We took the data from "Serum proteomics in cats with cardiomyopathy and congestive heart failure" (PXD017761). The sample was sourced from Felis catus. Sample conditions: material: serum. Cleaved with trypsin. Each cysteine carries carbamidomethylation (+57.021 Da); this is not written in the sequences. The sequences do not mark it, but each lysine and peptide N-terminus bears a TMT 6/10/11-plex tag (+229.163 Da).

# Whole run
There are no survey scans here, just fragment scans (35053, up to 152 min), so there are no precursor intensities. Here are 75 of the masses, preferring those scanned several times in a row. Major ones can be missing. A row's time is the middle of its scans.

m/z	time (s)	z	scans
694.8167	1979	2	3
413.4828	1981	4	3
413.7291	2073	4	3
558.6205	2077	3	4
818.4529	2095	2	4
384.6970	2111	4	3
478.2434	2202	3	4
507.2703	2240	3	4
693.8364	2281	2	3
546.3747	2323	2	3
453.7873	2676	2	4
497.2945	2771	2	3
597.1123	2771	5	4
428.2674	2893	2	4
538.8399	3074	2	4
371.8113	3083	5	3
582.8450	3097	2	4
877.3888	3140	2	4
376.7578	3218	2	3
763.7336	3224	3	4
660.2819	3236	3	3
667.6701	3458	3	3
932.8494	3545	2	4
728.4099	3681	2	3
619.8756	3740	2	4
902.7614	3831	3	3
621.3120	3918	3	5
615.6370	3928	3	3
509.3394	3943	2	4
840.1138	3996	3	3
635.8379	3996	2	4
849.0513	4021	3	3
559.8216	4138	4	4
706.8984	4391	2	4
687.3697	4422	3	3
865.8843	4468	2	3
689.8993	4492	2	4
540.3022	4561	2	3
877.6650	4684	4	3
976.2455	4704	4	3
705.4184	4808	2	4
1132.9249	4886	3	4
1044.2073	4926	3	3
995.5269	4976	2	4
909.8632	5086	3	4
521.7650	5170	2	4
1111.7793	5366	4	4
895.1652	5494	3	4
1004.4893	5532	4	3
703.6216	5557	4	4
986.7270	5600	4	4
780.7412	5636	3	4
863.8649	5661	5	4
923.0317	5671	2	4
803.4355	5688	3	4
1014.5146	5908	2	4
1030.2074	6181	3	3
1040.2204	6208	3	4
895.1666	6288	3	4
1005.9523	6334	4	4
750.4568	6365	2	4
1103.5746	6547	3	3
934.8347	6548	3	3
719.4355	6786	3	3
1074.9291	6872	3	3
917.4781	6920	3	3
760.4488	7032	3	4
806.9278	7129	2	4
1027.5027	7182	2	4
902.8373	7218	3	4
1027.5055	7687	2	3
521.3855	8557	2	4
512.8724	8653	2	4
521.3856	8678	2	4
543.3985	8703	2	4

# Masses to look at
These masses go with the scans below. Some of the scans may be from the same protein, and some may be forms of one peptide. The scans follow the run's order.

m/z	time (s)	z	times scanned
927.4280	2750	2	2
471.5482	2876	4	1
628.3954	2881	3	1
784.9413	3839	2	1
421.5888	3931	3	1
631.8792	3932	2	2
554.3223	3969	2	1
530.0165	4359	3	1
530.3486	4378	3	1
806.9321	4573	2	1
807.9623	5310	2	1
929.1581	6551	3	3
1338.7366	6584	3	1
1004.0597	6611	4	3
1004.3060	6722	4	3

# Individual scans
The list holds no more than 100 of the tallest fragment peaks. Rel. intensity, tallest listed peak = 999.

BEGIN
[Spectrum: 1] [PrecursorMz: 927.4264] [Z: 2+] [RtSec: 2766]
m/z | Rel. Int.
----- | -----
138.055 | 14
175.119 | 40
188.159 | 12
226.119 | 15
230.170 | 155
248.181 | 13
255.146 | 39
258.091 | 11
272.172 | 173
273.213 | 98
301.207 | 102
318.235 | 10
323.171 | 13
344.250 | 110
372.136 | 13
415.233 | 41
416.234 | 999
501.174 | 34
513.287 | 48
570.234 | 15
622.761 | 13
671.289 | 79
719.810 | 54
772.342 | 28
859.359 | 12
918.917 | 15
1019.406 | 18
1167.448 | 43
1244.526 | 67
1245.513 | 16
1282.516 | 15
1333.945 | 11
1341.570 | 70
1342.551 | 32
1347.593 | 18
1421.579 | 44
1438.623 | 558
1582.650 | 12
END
Possible sequences: {"ADPPPQCSPCNEPR": "99%"}
Source protein: IgA constant region (A0A291NGR1)
Peak labels:
175.119  y1 +R
272.172  y2 +P
772.342  y6
1019.406  y8 +CS
1244.526  y10 +PQ
622.761  y10^2
1341.570  y11 +P
671.289  y11^2
1438.623  y12 +P
719.810  y12^2
301.207  b1 +A
416.234  b2 +D
513.287  b3 +P
255.146  y2-NH3
273.213  a1
918.917  parent-NH3^2
226.119  internal PQ
258.091  internal PC
323.171  internal PPQ
372.136  internal PCN
501.174  internal PCNE
570.234  internal PPQCS
230.170  cleaved tag

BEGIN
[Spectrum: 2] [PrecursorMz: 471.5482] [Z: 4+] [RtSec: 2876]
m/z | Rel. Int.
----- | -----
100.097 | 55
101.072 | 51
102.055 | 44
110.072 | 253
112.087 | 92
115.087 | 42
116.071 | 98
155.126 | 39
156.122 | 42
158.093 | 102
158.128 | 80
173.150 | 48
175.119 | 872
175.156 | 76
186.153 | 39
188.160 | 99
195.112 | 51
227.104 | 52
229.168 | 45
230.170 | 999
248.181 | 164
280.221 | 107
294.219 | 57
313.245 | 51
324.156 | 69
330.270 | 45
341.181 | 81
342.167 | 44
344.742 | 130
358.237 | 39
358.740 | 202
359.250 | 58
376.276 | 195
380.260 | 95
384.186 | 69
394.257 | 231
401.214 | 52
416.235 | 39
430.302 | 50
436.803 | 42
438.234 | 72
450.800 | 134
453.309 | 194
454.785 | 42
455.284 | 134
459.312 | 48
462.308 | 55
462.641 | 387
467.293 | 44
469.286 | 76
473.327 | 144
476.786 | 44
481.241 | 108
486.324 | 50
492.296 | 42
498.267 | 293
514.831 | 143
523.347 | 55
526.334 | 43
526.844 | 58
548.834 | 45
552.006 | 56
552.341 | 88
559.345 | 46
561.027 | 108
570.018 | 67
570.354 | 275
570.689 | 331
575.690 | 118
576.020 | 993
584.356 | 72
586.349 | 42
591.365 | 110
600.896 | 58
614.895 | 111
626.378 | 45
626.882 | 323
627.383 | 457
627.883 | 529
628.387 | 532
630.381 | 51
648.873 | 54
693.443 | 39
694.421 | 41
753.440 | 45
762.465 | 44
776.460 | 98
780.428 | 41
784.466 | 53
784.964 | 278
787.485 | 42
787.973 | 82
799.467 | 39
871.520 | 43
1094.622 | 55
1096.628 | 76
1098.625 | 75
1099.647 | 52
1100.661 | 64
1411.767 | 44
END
Possible sequences: {"KEAIQKPPER": "99%"}
Source protein: IgA constant region (A0A291NGR1)
Peak labels:
175.119  y1 +R
401.214  y3 +PE
498.267  y4 +P
492.296  y6^2 +QK
548.834  y7^2 +I
584.356  y8^2 +A
648.873  y9^2 +E
294.219  b1^2 +K
358.740  b2^2 +E
394.257  b3^2 +A
450.800  b4^2 +I
514.831  b5^2 +Q
462.641  b6^3 +K
570.354  b9^3 +PPE
158.093  y1-NH3
384.186  y3-NH3
481.241  y4-NH3
467.293  parent-NH3^4
324.156  internal PPE
101.072  imm Q
102.055  imm E
112.087  imm R-NH3
230.170  cleaved tag
570.689  b9^3 13C

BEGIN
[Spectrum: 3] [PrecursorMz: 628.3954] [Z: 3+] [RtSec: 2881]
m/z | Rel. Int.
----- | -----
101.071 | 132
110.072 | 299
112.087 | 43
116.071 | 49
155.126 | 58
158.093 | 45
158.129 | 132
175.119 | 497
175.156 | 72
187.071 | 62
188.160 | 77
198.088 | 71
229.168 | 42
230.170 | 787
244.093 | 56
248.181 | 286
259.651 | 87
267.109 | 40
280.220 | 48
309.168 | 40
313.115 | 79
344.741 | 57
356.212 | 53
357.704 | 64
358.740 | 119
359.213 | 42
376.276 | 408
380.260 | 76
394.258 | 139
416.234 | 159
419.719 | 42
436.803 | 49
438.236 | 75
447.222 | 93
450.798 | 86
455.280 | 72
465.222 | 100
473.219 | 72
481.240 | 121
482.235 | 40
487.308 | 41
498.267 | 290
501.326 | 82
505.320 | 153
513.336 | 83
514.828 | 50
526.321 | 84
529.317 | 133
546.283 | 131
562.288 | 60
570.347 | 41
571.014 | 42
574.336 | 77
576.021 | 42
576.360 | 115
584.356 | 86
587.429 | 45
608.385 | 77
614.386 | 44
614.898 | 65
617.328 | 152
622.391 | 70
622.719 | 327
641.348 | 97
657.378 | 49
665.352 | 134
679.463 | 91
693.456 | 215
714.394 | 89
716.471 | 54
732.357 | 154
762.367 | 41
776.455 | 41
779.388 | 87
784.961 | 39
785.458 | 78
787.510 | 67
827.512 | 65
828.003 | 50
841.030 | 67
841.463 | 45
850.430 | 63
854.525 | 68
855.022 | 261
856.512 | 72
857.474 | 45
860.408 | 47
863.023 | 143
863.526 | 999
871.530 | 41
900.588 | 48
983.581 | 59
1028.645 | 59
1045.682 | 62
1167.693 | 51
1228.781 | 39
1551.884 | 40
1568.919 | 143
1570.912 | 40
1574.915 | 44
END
Same neutral mass as scan 2, in a different charge state and at about the same time. The peaks in common include that scan's b2^2, b3^2, b4^2, b5^2, y1, y4 and y8^2.
Possible sequences: {"KEAIQKPPER": "99%"}
Source protein: IgA constant region (A0A291NGR1)
Peak labels:
175.119  y1 +R
498.267  y4 +PPE
983.581  y6 +QK
1167.693  y8 +AI
584.356  y8^2
587.429  b1 +K
716.471  b2 +E
358.740  b2^2
787.510  b3 +A
394.258  b3^2
900.588  b4 +I
450.798  b4^2
1028.645  b5 +Q
514.828  b5^2
693.456  b6^2 +K
855.022  b9^2 +PPE
158.093  y1-NH3
481.240  y4-NH3
622.391  parent-H2O^3
622.719  parent-NH3^3
101.071  imm Q
112.087  imm R-NH3
230.170  cleaved tag

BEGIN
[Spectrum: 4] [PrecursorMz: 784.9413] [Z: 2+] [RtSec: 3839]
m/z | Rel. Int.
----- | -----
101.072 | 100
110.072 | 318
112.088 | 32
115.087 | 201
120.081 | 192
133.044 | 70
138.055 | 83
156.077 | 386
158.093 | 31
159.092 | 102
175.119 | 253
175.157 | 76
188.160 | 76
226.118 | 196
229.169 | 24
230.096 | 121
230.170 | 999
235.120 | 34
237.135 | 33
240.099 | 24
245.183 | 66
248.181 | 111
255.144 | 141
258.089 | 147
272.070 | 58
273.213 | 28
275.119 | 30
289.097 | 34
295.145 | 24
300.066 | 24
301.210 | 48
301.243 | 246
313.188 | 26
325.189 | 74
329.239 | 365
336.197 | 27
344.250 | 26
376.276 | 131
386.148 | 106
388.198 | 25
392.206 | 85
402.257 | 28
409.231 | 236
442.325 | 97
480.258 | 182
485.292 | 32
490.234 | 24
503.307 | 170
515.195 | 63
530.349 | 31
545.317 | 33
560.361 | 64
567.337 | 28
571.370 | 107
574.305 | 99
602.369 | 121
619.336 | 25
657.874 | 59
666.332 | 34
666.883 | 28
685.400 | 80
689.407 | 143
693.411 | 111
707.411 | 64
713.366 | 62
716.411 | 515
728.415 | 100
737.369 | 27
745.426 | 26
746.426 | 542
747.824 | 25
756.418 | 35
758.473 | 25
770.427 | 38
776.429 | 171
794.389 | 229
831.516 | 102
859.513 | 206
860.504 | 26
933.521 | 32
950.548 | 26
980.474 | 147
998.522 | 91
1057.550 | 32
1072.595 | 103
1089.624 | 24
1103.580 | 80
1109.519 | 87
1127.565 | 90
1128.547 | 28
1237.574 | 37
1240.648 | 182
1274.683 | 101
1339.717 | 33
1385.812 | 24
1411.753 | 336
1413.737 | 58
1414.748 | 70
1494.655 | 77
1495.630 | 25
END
Possible sequences: {"VLENTFRPQVH": "99%"}
Source protein: IgA constant region (A0A291NGR1)
Peak labels:
156.077  y1 +H
255.144  y2 +V
480.258  y4 +PQ
998.522  y8
1127.565  y9 +E
1240.648  y10 +L
329.239  b1 +V
442.325  b2 +L
571.370  b3 +E
685.400  b4 +N
933.521  b6 +TF
1089.624  b7 +R
545.317  b7^2
657.874  b9^2 +PQ
707.411  b10^2 +V
237.135  y2-H2O
619.336  y5-NH3
1072.595  b7-NH3
301.243  a1
776.429  parent-NH3^2
325.189  internal PQV
101.072  imm Q
110.072  imm H
112.088  imm R-NH3
120.081  imm F
230.170  cleaved tag

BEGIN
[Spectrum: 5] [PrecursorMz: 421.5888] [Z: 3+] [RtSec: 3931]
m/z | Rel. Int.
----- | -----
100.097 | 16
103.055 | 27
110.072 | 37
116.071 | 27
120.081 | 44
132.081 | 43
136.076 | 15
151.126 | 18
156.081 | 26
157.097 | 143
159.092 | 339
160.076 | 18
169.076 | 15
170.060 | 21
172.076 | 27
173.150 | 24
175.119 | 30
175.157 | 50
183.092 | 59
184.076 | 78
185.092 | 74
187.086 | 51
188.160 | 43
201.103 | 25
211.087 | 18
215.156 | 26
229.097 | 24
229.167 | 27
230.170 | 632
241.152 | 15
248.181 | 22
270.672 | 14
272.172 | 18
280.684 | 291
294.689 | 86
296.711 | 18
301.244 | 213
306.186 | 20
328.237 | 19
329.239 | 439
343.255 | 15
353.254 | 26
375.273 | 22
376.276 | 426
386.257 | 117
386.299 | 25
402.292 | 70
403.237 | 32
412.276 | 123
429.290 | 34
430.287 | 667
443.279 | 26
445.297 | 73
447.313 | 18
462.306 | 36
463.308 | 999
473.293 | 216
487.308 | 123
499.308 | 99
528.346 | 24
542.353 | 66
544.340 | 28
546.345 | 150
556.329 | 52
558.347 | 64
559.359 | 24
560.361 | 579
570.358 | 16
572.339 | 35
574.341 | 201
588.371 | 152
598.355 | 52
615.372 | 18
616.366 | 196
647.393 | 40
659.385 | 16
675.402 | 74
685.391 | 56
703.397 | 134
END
Possible sequences: {"VTWSPSK": "99%"}
Source protein: IgA constant region (A0A291NGR1)
Peak labels:
376.276  y1 +K
463.308  y2 +S
560.361  y3 +P
280.684  y3^2
647.393  y4 +S
329.239  b1 +V
430.287  b2 +T
616.366  b3 +W
703.397  b4 +S
445.297  y2-H2O
542.353  y3-H2O
272.172  y3-NH3^2
412.276  b2-H2O
598.355  b3-H2O
685.391  b4-H2O
301.244  a1
402.292  a2
588.371  a3
675.402  a4
157.097  internal SP-CO
185.092  internal SP
159.092  imm W
230.170  cleaved tag

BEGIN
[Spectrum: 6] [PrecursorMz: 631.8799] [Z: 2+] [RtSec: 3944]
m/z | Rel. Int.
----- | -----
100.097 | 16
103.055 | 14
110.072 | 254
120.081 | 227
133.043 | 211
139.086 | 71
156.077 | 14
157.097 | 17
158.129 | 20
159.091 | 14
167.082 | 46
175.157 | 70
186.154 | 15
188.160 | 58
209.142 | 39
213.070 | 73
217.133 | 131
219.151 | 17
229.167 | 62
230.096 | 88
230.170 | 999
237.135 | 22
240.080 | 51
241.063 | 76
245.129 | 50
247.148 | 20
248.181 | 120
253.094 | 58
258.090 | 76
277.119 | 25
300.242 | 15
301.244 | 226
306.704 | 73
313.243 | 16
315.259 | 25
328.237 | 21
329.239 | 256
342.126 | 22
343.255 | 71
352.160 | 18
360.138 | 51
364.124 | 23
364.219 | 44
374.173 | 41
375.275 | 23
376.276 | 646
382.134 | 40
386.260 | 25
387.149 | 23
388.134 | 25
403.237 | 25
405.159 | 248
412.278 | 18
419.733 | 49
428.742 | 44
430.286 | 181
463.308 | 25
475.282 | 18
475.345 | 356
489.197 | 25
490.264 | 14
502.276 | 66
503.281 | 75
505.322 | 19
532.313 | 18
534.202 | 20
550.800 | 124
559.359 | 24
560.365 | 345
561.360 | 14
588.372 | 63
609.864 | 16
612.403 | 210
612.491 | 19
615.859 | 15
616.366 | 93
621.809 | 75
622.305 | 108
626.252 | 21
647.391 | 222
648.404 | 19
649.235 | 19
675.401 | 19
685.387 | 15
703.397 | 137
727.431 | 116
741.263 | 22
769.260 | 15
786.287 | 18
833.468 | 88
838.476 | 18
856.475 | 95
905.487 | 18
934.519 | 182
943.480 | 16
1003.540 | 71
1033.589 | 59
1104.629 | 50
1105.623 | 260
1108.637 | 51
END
The same neutral mass as scan 5, in a different charge state and at about the same time. Shared peaks include scan 5's b1, b2, b3, b4, y1, y2, y3 and y4.
Possible sequences: {"VTWSPSK": "98%"}
Source protein: IgA constant region (A0A291NGR1)
Peak labels:
376.276  y1 +K
463.308  y2 +S
560.365  y3 +P
647.391  y4 +S
833.468  y5 +W
934.519  y6 +T
329.239  b1 +V
430.286  b2 +T
616.366  b3 +W
703.397  b4 +S
412.278  b2-H2O
685.387  b4-H2O
301.244  a1
588.372  a3
675.401  a4
159.091  imm W
230.170  cleaved tag

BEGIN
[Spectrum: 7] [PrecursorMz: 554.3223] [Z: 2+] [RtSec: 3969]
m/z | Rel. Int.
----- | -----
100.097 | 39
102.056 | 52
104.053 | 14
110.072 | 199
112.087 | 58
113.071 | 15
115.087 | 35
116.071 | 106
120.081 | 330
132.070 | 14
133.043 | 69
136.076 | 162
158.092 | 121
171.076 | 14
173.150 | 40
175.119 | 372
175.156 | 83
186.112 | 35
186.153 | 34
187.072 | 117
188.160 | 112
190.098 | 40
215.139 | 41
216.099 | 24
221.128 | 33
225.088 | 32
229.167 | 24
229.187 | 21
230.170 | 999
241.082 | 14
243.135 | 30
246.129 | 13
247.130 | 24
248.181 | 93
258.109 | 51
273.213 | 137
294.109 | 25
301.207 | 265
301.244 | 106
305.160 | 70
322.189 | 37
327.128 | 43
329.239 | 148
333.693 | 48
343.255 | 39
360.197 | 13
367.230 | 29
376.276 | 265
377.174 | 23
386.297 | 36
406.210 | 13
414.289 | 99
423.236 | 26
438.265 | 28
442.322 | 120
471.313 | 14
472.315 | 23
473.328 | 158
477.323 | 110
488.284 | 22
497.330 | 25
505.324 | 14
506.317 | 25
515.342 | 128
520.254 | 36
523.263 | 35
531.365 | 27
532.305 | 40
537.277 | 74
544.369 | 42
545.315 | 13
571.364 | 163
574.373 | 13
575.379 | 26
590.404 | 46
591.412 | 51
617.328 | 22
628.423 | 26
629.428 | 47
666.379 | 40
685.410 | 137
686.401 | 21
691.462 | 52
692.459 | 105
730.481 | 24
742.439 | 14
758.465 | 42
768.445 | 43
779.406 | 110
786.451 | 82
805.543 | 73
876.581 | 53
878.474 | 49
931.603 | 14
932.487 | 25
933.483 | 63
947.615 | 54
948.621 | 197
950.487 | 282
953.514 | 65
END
Relative to scan 4, this peptide measures about 461.24 Da lighter. Shared peaks include that scan's b1, b2, b3 and b4. Moved by the same mass: scan 4's y8 to 537.277 (y4 here), y10 to 779.406 (y6 here).
Possible sequences: {"VLENTFR": "99%"}
Source protein: IgA constant region (A0A291NGR1)
Peak labels:
175.119  y1 +R
322.189  y2 +F
423.236  y3 +T
537.277  y4 +N
779.406  y6 +LE
329.239  b1 +V
442.322  b2 +L
571.364  b3 +E
685.410  b4 +N
786.451  b5 +T
158.092  y1-NH3
305.160  y2-NH3
406.210  y3-NH3
520.254  y4-NH3
768.445  b5-H2O
301.244  a1
758.465  a5
545.315  parent-H2O^2
102.056  imm E
112.087  imm R-NH3
120.081  imm F
230.170  cleaved tag

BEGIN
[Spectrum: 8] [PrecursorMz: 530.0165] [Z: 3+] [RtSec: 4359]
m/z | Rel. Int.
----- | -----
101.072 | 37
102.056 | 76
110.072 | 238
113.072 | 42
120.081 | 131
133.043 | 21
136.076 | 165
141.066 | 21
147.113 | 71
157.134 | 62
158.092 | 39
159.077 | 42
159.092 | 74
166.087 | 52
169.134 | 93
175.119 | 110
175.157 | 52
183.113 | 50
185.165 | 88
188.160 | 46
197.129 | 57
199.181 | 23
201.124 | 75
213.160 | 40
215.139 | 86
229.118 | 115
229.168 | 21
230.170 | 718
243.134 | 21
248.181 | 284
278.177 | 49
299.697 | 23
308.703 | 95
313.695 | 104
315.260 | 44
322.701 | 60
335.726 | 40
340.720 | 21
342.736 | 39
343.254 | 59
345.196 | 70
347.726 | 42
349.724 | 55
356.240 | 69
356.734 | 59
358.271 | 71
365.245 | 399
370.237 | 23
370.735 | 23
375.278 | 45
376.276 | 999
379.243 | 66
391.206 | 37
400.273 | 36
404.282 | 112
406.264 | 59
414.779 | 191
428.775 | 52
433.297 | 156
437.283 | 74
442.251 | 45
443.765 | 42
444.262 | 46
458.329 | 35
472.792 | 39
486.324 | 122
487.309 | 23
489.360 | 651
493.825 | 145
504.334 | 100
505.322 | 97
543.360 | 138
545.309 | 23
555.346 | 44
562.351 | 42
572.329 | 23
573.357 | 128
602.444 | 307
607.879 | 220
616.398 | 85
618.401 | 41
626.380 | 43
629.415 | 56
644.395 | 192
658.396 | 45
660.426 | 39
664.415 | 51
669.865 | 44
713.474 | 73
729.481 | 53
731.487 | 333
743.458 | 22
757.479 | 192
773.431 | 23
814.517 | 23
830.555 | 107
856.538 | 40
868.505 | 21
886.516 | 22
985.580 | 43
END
Possible sequences: {"LTTANVRIIK at M+1": "70%"}
Source protein: RNA binding motif protein 6 (RBM6, A0ABI7YKM3), if the peptide is right
Peak labels:
376.276  y1 +K
489.360  y2 +I
602.444  y3 +I
343.254  b1 +L
315.260  a1
230.170  cleaved tag

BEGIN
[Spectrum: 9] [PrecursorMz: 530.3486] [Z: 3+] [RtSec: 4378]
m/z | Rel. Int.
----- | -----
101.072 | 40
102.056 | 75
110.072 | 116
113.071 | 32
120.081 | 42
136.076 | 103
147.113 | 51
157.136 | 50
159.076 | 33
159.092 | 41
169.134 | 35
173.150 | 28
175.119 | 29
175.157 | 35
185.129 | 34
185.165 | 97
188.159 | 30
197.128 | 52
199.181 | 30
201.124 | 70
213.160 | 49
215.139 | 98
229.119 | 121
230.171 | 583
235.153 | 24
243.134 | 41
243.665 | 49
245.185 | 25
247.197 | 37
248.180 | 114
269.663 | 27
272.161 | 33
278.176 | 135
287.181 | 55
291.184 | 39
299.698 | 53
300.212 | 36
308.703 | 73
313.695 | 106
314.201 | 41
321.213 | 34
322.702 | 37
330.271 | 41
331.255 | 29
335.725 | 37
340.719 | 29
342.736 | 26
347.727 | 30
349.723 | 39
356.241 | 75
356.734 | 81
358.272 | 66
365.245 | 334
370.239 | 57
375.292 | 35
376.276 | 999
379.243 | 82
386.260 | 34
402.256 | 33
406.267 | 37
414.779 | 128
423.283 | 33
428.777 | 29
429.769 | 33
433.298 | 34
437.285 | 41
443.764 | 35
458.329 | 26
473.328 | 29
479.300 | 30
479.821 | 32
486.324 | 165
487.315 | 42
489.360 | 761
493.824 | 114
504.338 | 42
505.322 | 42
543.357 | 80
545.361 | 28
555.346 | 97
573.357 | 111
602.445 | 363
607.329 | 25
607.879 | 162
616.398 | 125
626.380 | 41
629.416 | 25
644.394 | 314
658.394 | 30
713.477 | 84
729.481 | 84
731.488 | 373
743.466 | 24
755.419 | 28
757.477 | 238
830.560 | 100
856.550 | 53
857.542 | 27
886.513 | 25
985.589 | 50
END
Possible sequences: none found

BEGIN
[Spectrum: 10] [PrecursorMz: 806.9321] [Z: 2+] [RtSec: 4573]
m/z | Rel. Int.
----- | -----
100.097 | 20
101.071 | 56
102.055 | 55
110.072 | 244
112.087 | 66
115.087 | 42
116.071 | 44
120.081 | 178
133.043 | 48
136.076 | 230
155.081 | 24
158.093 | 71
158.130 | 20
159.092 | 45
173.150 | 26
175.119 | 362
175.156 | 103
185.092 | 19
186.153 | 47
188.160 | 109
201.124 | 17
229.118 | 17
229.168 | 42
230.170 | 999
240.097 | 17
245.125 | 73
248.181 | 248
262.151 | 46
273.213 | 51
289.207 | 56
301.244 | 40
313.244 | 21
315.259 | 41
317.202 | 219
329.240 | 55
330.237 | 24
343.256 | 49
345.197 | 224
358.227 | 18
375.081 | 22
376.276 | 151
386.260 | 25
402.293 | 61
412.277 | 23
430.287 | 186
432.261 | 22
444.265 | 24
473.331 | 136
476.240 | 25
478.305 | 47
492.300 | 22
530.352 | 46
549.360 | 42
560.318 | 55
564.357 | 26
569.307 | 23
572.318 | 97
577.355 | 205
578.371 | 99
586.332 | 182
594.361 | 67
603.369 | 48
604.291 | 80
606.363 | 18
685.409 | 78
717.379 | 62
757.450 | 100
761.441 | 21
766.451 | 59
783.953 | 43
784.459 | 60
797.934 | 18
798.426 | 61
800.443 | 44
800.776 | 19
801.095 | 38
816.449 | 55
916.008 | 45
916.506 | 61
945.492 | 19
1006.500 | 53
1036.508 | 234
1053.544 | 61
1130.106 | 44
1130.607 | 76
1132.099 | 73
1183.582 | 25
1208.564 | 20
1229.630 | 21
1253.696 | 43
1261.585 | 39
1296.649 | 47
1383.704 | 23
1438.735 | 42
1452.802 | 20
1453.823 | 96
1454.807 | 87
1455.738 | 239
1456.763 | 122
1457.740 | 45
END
Possible sequences: {"SLFPSYEQAVSR": "99%"}
Source protein: Carbonic anhydrase (CA2, A0ABI7XXQ5)
Peak labels:
175.119  y1 +R
262.151  y2 +S
432.261  y4 +AV
560.318  y5 +Q
1036.508  y9
1183.582  y10 +F
1296.649  y11 +L
317.202  b1 +S
430.287  b2 +L
577.355  b3 +F
761.441  b5 +PS
1053.544  b7 +YE
1438.735  b11
158.093  y1-NH3
245.125  y2-NH3
412.277  b2-H2O
289.207  a1
402.293  a2
549.360  a3
797.934  parent-H2O^2
798.426  parent-NH3^2
101.071  imm Q
102.055  imm E
112.087  imm R-NH3
120.081  imm F
136.076  imm Y
230.170  cleaved tag

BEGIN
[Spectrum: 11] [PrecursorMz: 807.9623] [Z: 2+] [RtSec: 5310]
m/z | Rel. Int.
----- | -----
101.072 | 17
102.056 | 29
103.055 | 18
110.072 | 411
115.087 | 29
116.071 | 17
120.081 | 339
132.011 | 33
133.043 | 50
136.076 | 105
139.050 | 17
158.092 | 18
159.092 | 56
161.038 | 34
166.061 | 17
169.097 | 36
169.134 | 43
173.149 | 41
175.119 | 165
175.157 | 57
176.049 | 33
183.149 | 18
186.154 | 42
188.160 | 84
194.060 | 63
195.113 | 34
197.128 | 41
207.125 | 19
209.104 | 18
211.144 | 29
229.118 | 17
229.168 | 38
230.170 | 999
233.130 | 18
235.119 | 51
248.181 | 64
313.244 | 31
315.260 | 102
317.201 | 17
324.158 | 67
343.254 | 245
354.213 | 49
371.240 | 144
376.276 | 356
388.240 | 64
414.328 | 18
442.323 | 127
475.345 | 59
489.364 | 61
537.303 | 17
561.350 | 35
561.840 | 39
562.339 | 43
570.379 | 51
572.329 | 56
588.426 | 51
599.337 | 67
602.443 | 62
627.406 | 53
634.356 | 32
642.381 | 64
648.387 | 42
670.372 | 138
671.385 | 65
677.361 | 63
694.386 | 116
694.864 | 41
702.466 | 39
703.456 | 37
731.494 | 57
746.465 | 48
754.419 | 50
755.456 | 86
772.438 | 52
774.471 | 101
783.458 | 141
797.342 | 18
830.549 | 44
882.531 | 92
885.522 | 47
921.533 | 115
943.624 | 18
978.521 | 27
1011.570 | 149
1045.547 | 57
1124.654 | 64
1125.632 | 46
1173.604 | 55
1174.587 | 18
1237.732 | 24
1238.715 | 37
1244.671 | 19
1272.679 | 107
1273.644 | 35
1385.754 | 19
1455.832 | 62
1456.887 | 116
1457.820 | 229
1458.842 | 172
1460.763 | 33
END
Possible sequences: {"LVQGFFPPEPVR": "99%"}
Source protein: IgA constant region (A0A291NGR1)
Peak labels:
175.119  y1 +R
371.240  y3 +PV
694.386  y6 +PPE
1045.547  y9 +GFF
1173.604  y10 +Q
1272.679  y11 +V
343.254  b1 +L
442.323  b2 +V
570.379  b3 +Q
627.406  b4 +G
774.471  b5 +F
921.533  b6 +F
158.092  y1-NH3
354.213  y3-NH3
677.361  y6-NH3
315.260  a1
414.328  a2
324.158  internal PPE
101.072  imm Q
102.056  imm E
120.081  imm F
230.170  cleaved tag

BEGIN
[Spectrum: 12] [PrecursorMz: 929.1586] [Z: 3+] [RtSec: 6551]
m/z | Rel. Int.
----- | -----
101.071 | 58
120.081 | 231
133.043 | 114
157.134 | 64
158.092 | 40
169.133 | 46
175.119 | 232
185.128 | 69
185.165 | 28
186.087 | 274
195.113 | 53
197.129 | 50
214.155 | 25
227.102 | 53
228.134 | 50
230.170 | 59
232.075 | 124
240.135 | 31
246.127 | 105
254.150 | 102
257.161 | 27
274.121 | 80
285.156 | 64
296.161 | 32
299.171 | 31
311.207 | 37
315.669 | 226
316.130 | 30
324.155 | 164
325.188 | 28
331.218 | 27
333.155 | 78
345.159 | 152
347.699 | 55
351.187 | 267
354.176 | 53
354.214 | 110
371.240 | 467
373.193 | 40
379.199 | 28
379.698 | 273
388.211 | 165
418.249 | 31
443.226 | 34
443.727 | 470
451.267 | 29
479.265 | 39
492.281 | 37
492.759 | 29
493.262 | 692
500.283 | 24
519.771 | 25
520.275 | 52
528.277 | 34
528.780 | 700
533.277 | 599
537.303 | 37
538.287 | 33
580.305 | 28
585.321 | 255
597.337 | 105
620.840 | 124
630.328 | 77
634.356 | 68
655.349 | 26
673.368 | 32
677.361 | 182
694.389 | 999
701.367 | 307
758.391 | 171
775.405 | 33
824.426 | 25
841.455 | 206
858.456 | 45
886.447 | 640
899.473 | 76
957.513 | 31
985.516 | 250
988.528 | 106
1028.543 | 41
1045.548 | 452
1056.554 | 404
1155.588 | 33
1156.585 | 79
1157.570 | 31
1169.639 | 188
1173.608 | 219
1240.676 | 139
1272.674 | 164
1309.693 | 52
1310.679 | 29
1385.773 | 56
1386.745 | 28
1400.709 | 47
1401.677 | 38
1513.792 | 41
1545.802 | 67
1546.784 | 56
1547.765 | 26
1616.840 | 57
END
Compared with scan 11, the neutral mass is about 1170.54 Da heavier. Recurring here: that scan's y1, y3, y6, y9, y10 and y11. Moved by the same mass: that scan's b1 to 1513.792 (b13 here).
Possible sequences: {"TSDPAGQVAIACLVQGFFPPEPVR": "99%"}
Source protein: a variant or close relative of IgA constant region (A0A291NGR1)
Peak labels:
175.119  y1 +R
371.240  y3 +PV
500.283  y4 +E
597.337  y5 +P
299.171  y5^2
694.389  y6 +P
347.699  y6^2
841.455  y7 +F
988.528  y8 +F
1045.548  y9 +G
1173.608  y10 +Q
1272.674  y11 +V
1545.802  y13 +CL
1616.840  y14 +A
331.218  b1 +T
418.249  b2 +S
533.277  b3 +D
630.328  b4 +P
701.367  b5 +A
758.391  b6 +G
886.447  b7 +Q
985.516  b8 +V
1056.554  b9 +A
1169.639  b10 +I
1240.676  b11 +A
1400.709  b12 +C
1513.792  b13 +L
158.092  y1-NH3
257.161  y2-NH3
354.214  y3-NH3
580.305  y5-NH3
677.361  y6-NH3
824.426  y7-NH3
1155.588  y10-H2O
1156.585  y10-NH3
673.368  a5
858.456  a7
157.134  internal AI-CO
169.133  internal PV-CO
185.128  internal AI
186.087  internal GQ
195.113  internal PP
197.129  internal PV
227.102  internal PE
228.134  internal QV
232.075  internal AC
246.127  internal CL-CO
274.121  internal CL
285.156  internal GQV
324.155  internal PPE
333.155  internal QGF
345.159  internal IAC
354.176  internal PAGQ
373.193  internal CLV
520.275  internal PPEPV
101.071  imm Q
120.081  imm F
133.043  imm C(cam)
230.170  cleaved tag

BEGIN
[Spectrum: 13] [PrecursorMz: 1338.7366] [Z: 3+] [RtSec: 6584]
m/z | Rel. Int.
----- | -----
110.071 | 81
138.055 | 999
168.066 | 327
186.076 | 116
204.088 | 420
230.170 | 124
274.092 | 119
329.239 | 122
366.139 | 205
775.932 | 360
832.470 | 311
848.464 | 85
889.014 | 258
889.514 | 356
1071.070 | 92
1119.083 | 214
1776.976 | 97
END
Possible sequences: {"VLENTFRPQVHLLPPPSEELALNELVSLTCLVR at M+1": "30%", "VLENTFRPQVHLLPPPSEELALN[Deamidated]ELVSLTCLVR": "30%"}
Source protein: IgA constant region (A0A291NGR1), if the peptide is right
Peak labels (top candidate):
848.464  y7
1119.083  y20^2
329.239  b1 +V
775.932  b11^2
832.470  b12^2 +L
889.014  b13^2 +L
110.071  imm H
230.170  cleaved tag
889.514  b13^2 13C

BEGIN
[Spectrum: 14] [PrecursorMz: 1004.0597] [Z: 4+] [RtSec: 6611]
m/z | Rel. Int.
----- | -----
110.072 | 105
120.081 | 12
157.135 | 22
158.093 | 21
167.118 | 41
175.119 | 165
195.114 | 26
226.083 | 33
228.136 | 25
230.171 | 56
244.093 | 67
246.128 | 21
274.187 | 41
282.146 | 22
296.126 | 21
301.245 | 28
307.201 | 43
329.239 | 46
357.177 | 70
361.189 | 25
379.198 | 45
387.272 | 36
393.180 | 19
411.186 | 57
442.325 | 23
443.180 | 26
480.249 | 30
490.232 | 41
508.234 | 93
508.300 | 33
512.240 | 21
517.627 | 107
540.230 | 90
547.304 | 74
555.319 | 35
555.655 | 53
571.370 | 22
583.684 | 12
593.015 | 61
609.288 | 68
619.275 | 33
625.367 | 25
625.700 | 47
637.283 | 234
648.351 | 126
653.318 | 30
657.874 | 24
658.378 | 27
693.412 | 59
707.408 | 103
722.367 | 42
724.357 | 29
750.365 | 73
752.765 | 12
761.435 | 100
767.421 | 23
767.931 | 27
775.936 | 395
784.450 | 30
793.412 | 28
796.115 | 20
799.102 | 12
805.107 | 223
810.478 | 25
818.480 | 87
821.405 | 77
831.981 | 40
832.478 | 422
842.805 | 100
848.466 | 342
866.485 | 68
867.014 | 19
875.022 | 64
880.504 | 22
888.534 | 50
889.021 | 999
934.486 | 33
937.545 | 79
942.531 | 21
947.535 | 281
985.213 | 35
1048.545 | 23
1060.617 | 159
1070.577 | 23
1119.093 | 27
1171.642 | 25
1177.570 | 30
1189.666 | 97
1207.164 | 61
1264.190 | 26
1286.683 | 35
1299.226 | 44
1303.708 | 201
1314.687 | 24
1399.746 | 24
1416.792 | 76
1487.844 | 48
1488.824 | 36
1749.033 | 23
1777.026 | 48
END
Against scan 4, this peptide measures about 2444.34 Da heavier. Recurring here: scan 4's b1, b2, b3, b9^2 and b10^2.
Possible sequences: {"VLENTFRPQVHLLPPPSEELALNELVSLTCLVR": "99%"}
Source protein: IgA constant region (A0A291NGR1)
Peak labels:
175.119  y1 +R
274.187  y2 +V
387.272  y3 +L
547.304  y4 +C
648.351  y5 +T
761.435  y6 +L
848.466  y7 +S
947.535  y8 +V
1060.617  y9 +L
1189.666  y10 +E
1303.708  y11 +N
1416.792  y12 +L
1487.844  y13 +A
1070.577  y19^2
1119.093  y20^2 +P
329.239  b1 +V
442.325  b2 +L
571.370  b3 +E
657.874  b9^2
707.408  b10^2 +V
775.936  b11^2 +H
517.627  b11^3
832.478  b12^2 +L
555.319  b12^3
1777.026  b13 +L
889.021  b13^2
593.015  b13^3
937.545  b14^2 +P
625.367  b14^3
1207.164  b19^2
805.107  b19^3
842.805  b20^3 +L
1299.226  b21^2 +A
866.485  b21^3
985.213  b24^3 +LNE
158.093  y1-NH3
1171.642  y10-H2O
1286.683  y11-NH3
1399.746  y12-NH3
767.421  b11-NH3^2
880.504  b13-NH3^2
301.245  a1
1749.033  a13
167.118  internal PP-CO
195.114  internal PP
226.083  internal EN-H2O
228.136  internal QV
244.093  internal EN
282.146  internal PPS
357.177  internal LEN
379.198  internal PPPS
411.186  internal PPSE
443.180  internal PSEE
540.230  internal PPSEE
637.283  internal PPPSEE
653.318  internal PPSEEL
110.072  imm H
120.081  imm F
230.171  cleaved tag
555.655  b12^3 13C
625.700  b14^3 13C
658.378  b9^2 13C

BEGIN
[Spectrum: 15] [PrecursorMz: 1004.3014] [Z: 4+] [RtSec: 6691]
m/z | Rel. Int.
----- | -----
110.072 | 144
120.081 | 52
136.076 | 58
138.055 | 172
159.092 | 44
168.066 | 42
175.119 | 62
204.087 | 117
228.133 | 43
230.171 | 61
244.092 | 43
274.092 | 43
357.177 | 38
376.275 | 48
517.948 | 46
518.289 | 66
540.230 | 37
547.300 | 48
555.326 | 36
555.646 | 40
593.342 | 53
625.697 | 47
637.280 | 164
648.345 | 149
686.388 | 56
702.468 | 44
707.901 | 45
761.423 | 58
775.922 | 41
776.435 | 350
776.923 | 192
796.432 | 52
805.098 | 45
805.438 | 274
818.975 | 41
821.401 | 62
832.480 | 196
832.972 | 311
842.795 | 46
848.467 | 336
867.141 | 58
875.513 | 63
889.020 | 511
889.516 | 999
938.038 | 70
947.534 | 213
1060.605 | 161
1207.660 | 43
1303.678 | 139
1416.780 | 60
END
Against scan 14, the neutral mass is about 0.97 Da heavier. Shared peaks include scan 14's y1, y4, y5, y6, y7, y8, y9 and y12. Moved by the same mass, divided by the ion's charge: that scan's b10^2 to 707.901, b11^2 to 776.435, b11^3 to 517.948, b12^2 to 832.972, b12^3 to 555.646.
Possible sequences: {"VLEN[Deamidated]TFRPQVHLLPPPSEELALNELVSLTCLVR": "85%"}
Source protein: IgA constant region (A0A291NGR1)
Peak labels:
175.119  y1 +R
547.300  y4 +CLV
648.345  y5 +T
761.423  y6 +L
848.467  y7 +S
947.534  y8 +V
1060.605  y9 +L
1416.780  y12 +LNE
686.388  b4
707.901  b10^2
776.435  b11^2 +H
517.948  b11^3
832.972  b12^2 +L
555.646  b12^3
889.516  b13^2 +L
593.342  b13^3
938.038  b14^2 +P
625.697  b14^3
1207.660  b19^2
805.438  b19^3
228.133  internal QV
244.092  internal NE
357.177  internal LNE
540.230  internal PPSEE
637.280  internal PPPSEE
110.072  imm H
120.081  imm F
230.171  cleaved tag

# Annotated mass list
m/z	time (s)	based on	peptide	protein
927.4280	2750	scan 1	ADPPPQCSPCNEPR	IgA constant region (A0A291NGR1)
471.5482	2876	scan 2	KEAIQKPPER	IgA constant region (A0A291NGR1)
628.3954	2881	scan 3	KEAIQKPPER	IgA constant region (A0A291NGR1)
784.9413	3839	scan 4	VLENTFRPQVH	IgA constant region (A0A291NGR1)
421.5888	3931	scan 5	VTWSPSK	IgA constant region (A0A291NGR1)
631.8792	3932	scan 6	VTWSPSK	IgA constant region (A0A291NGR1)
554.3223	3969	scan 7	VLENTFR	IgA constant region (A0A291NGR1)
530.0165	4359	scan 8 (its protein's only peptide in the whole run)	LTTANVRIIK at M+1 (uncertain)	RBM6, if the peptide is right (rests on one peptide)
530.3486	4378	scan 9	unknown	-
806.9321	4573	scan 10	SLFPSYEQAVSR	CA2
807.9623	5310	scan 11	LVQGFFPPEPVR	IgA constant region (A0A291NGR1)
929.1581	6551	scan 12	TSDPAGQVAIACLVQGFFPPEPVR	a variant or close relative of IgA constant region (A0A291NGR1)
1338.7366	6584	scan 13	VLENTFRPQVHLLPPPSEELALNELVSLTCLVR at M+1 (only a guess)	IgA constant region (A0A291NGR1), if the peptide is right
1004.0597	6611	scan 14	VLENTFRPQVHLLPPPSEELALNELVSLTCLVR	IgA constant region (A0A291NGR1)
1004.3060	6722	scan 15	VLEN[Deamidated]TFRPQVHLLPPPSEELALNELVSLTCLVR	IgA constant region (A0A291NGR1)

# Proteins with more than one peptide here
- Scans 1, 2, 3, 4, 5, 6, 7, 11, 12, 14 and 15: 8 peptides of IgA constant region (A0A291NGR1) or of its close relatives. Scan 13 may belong here too.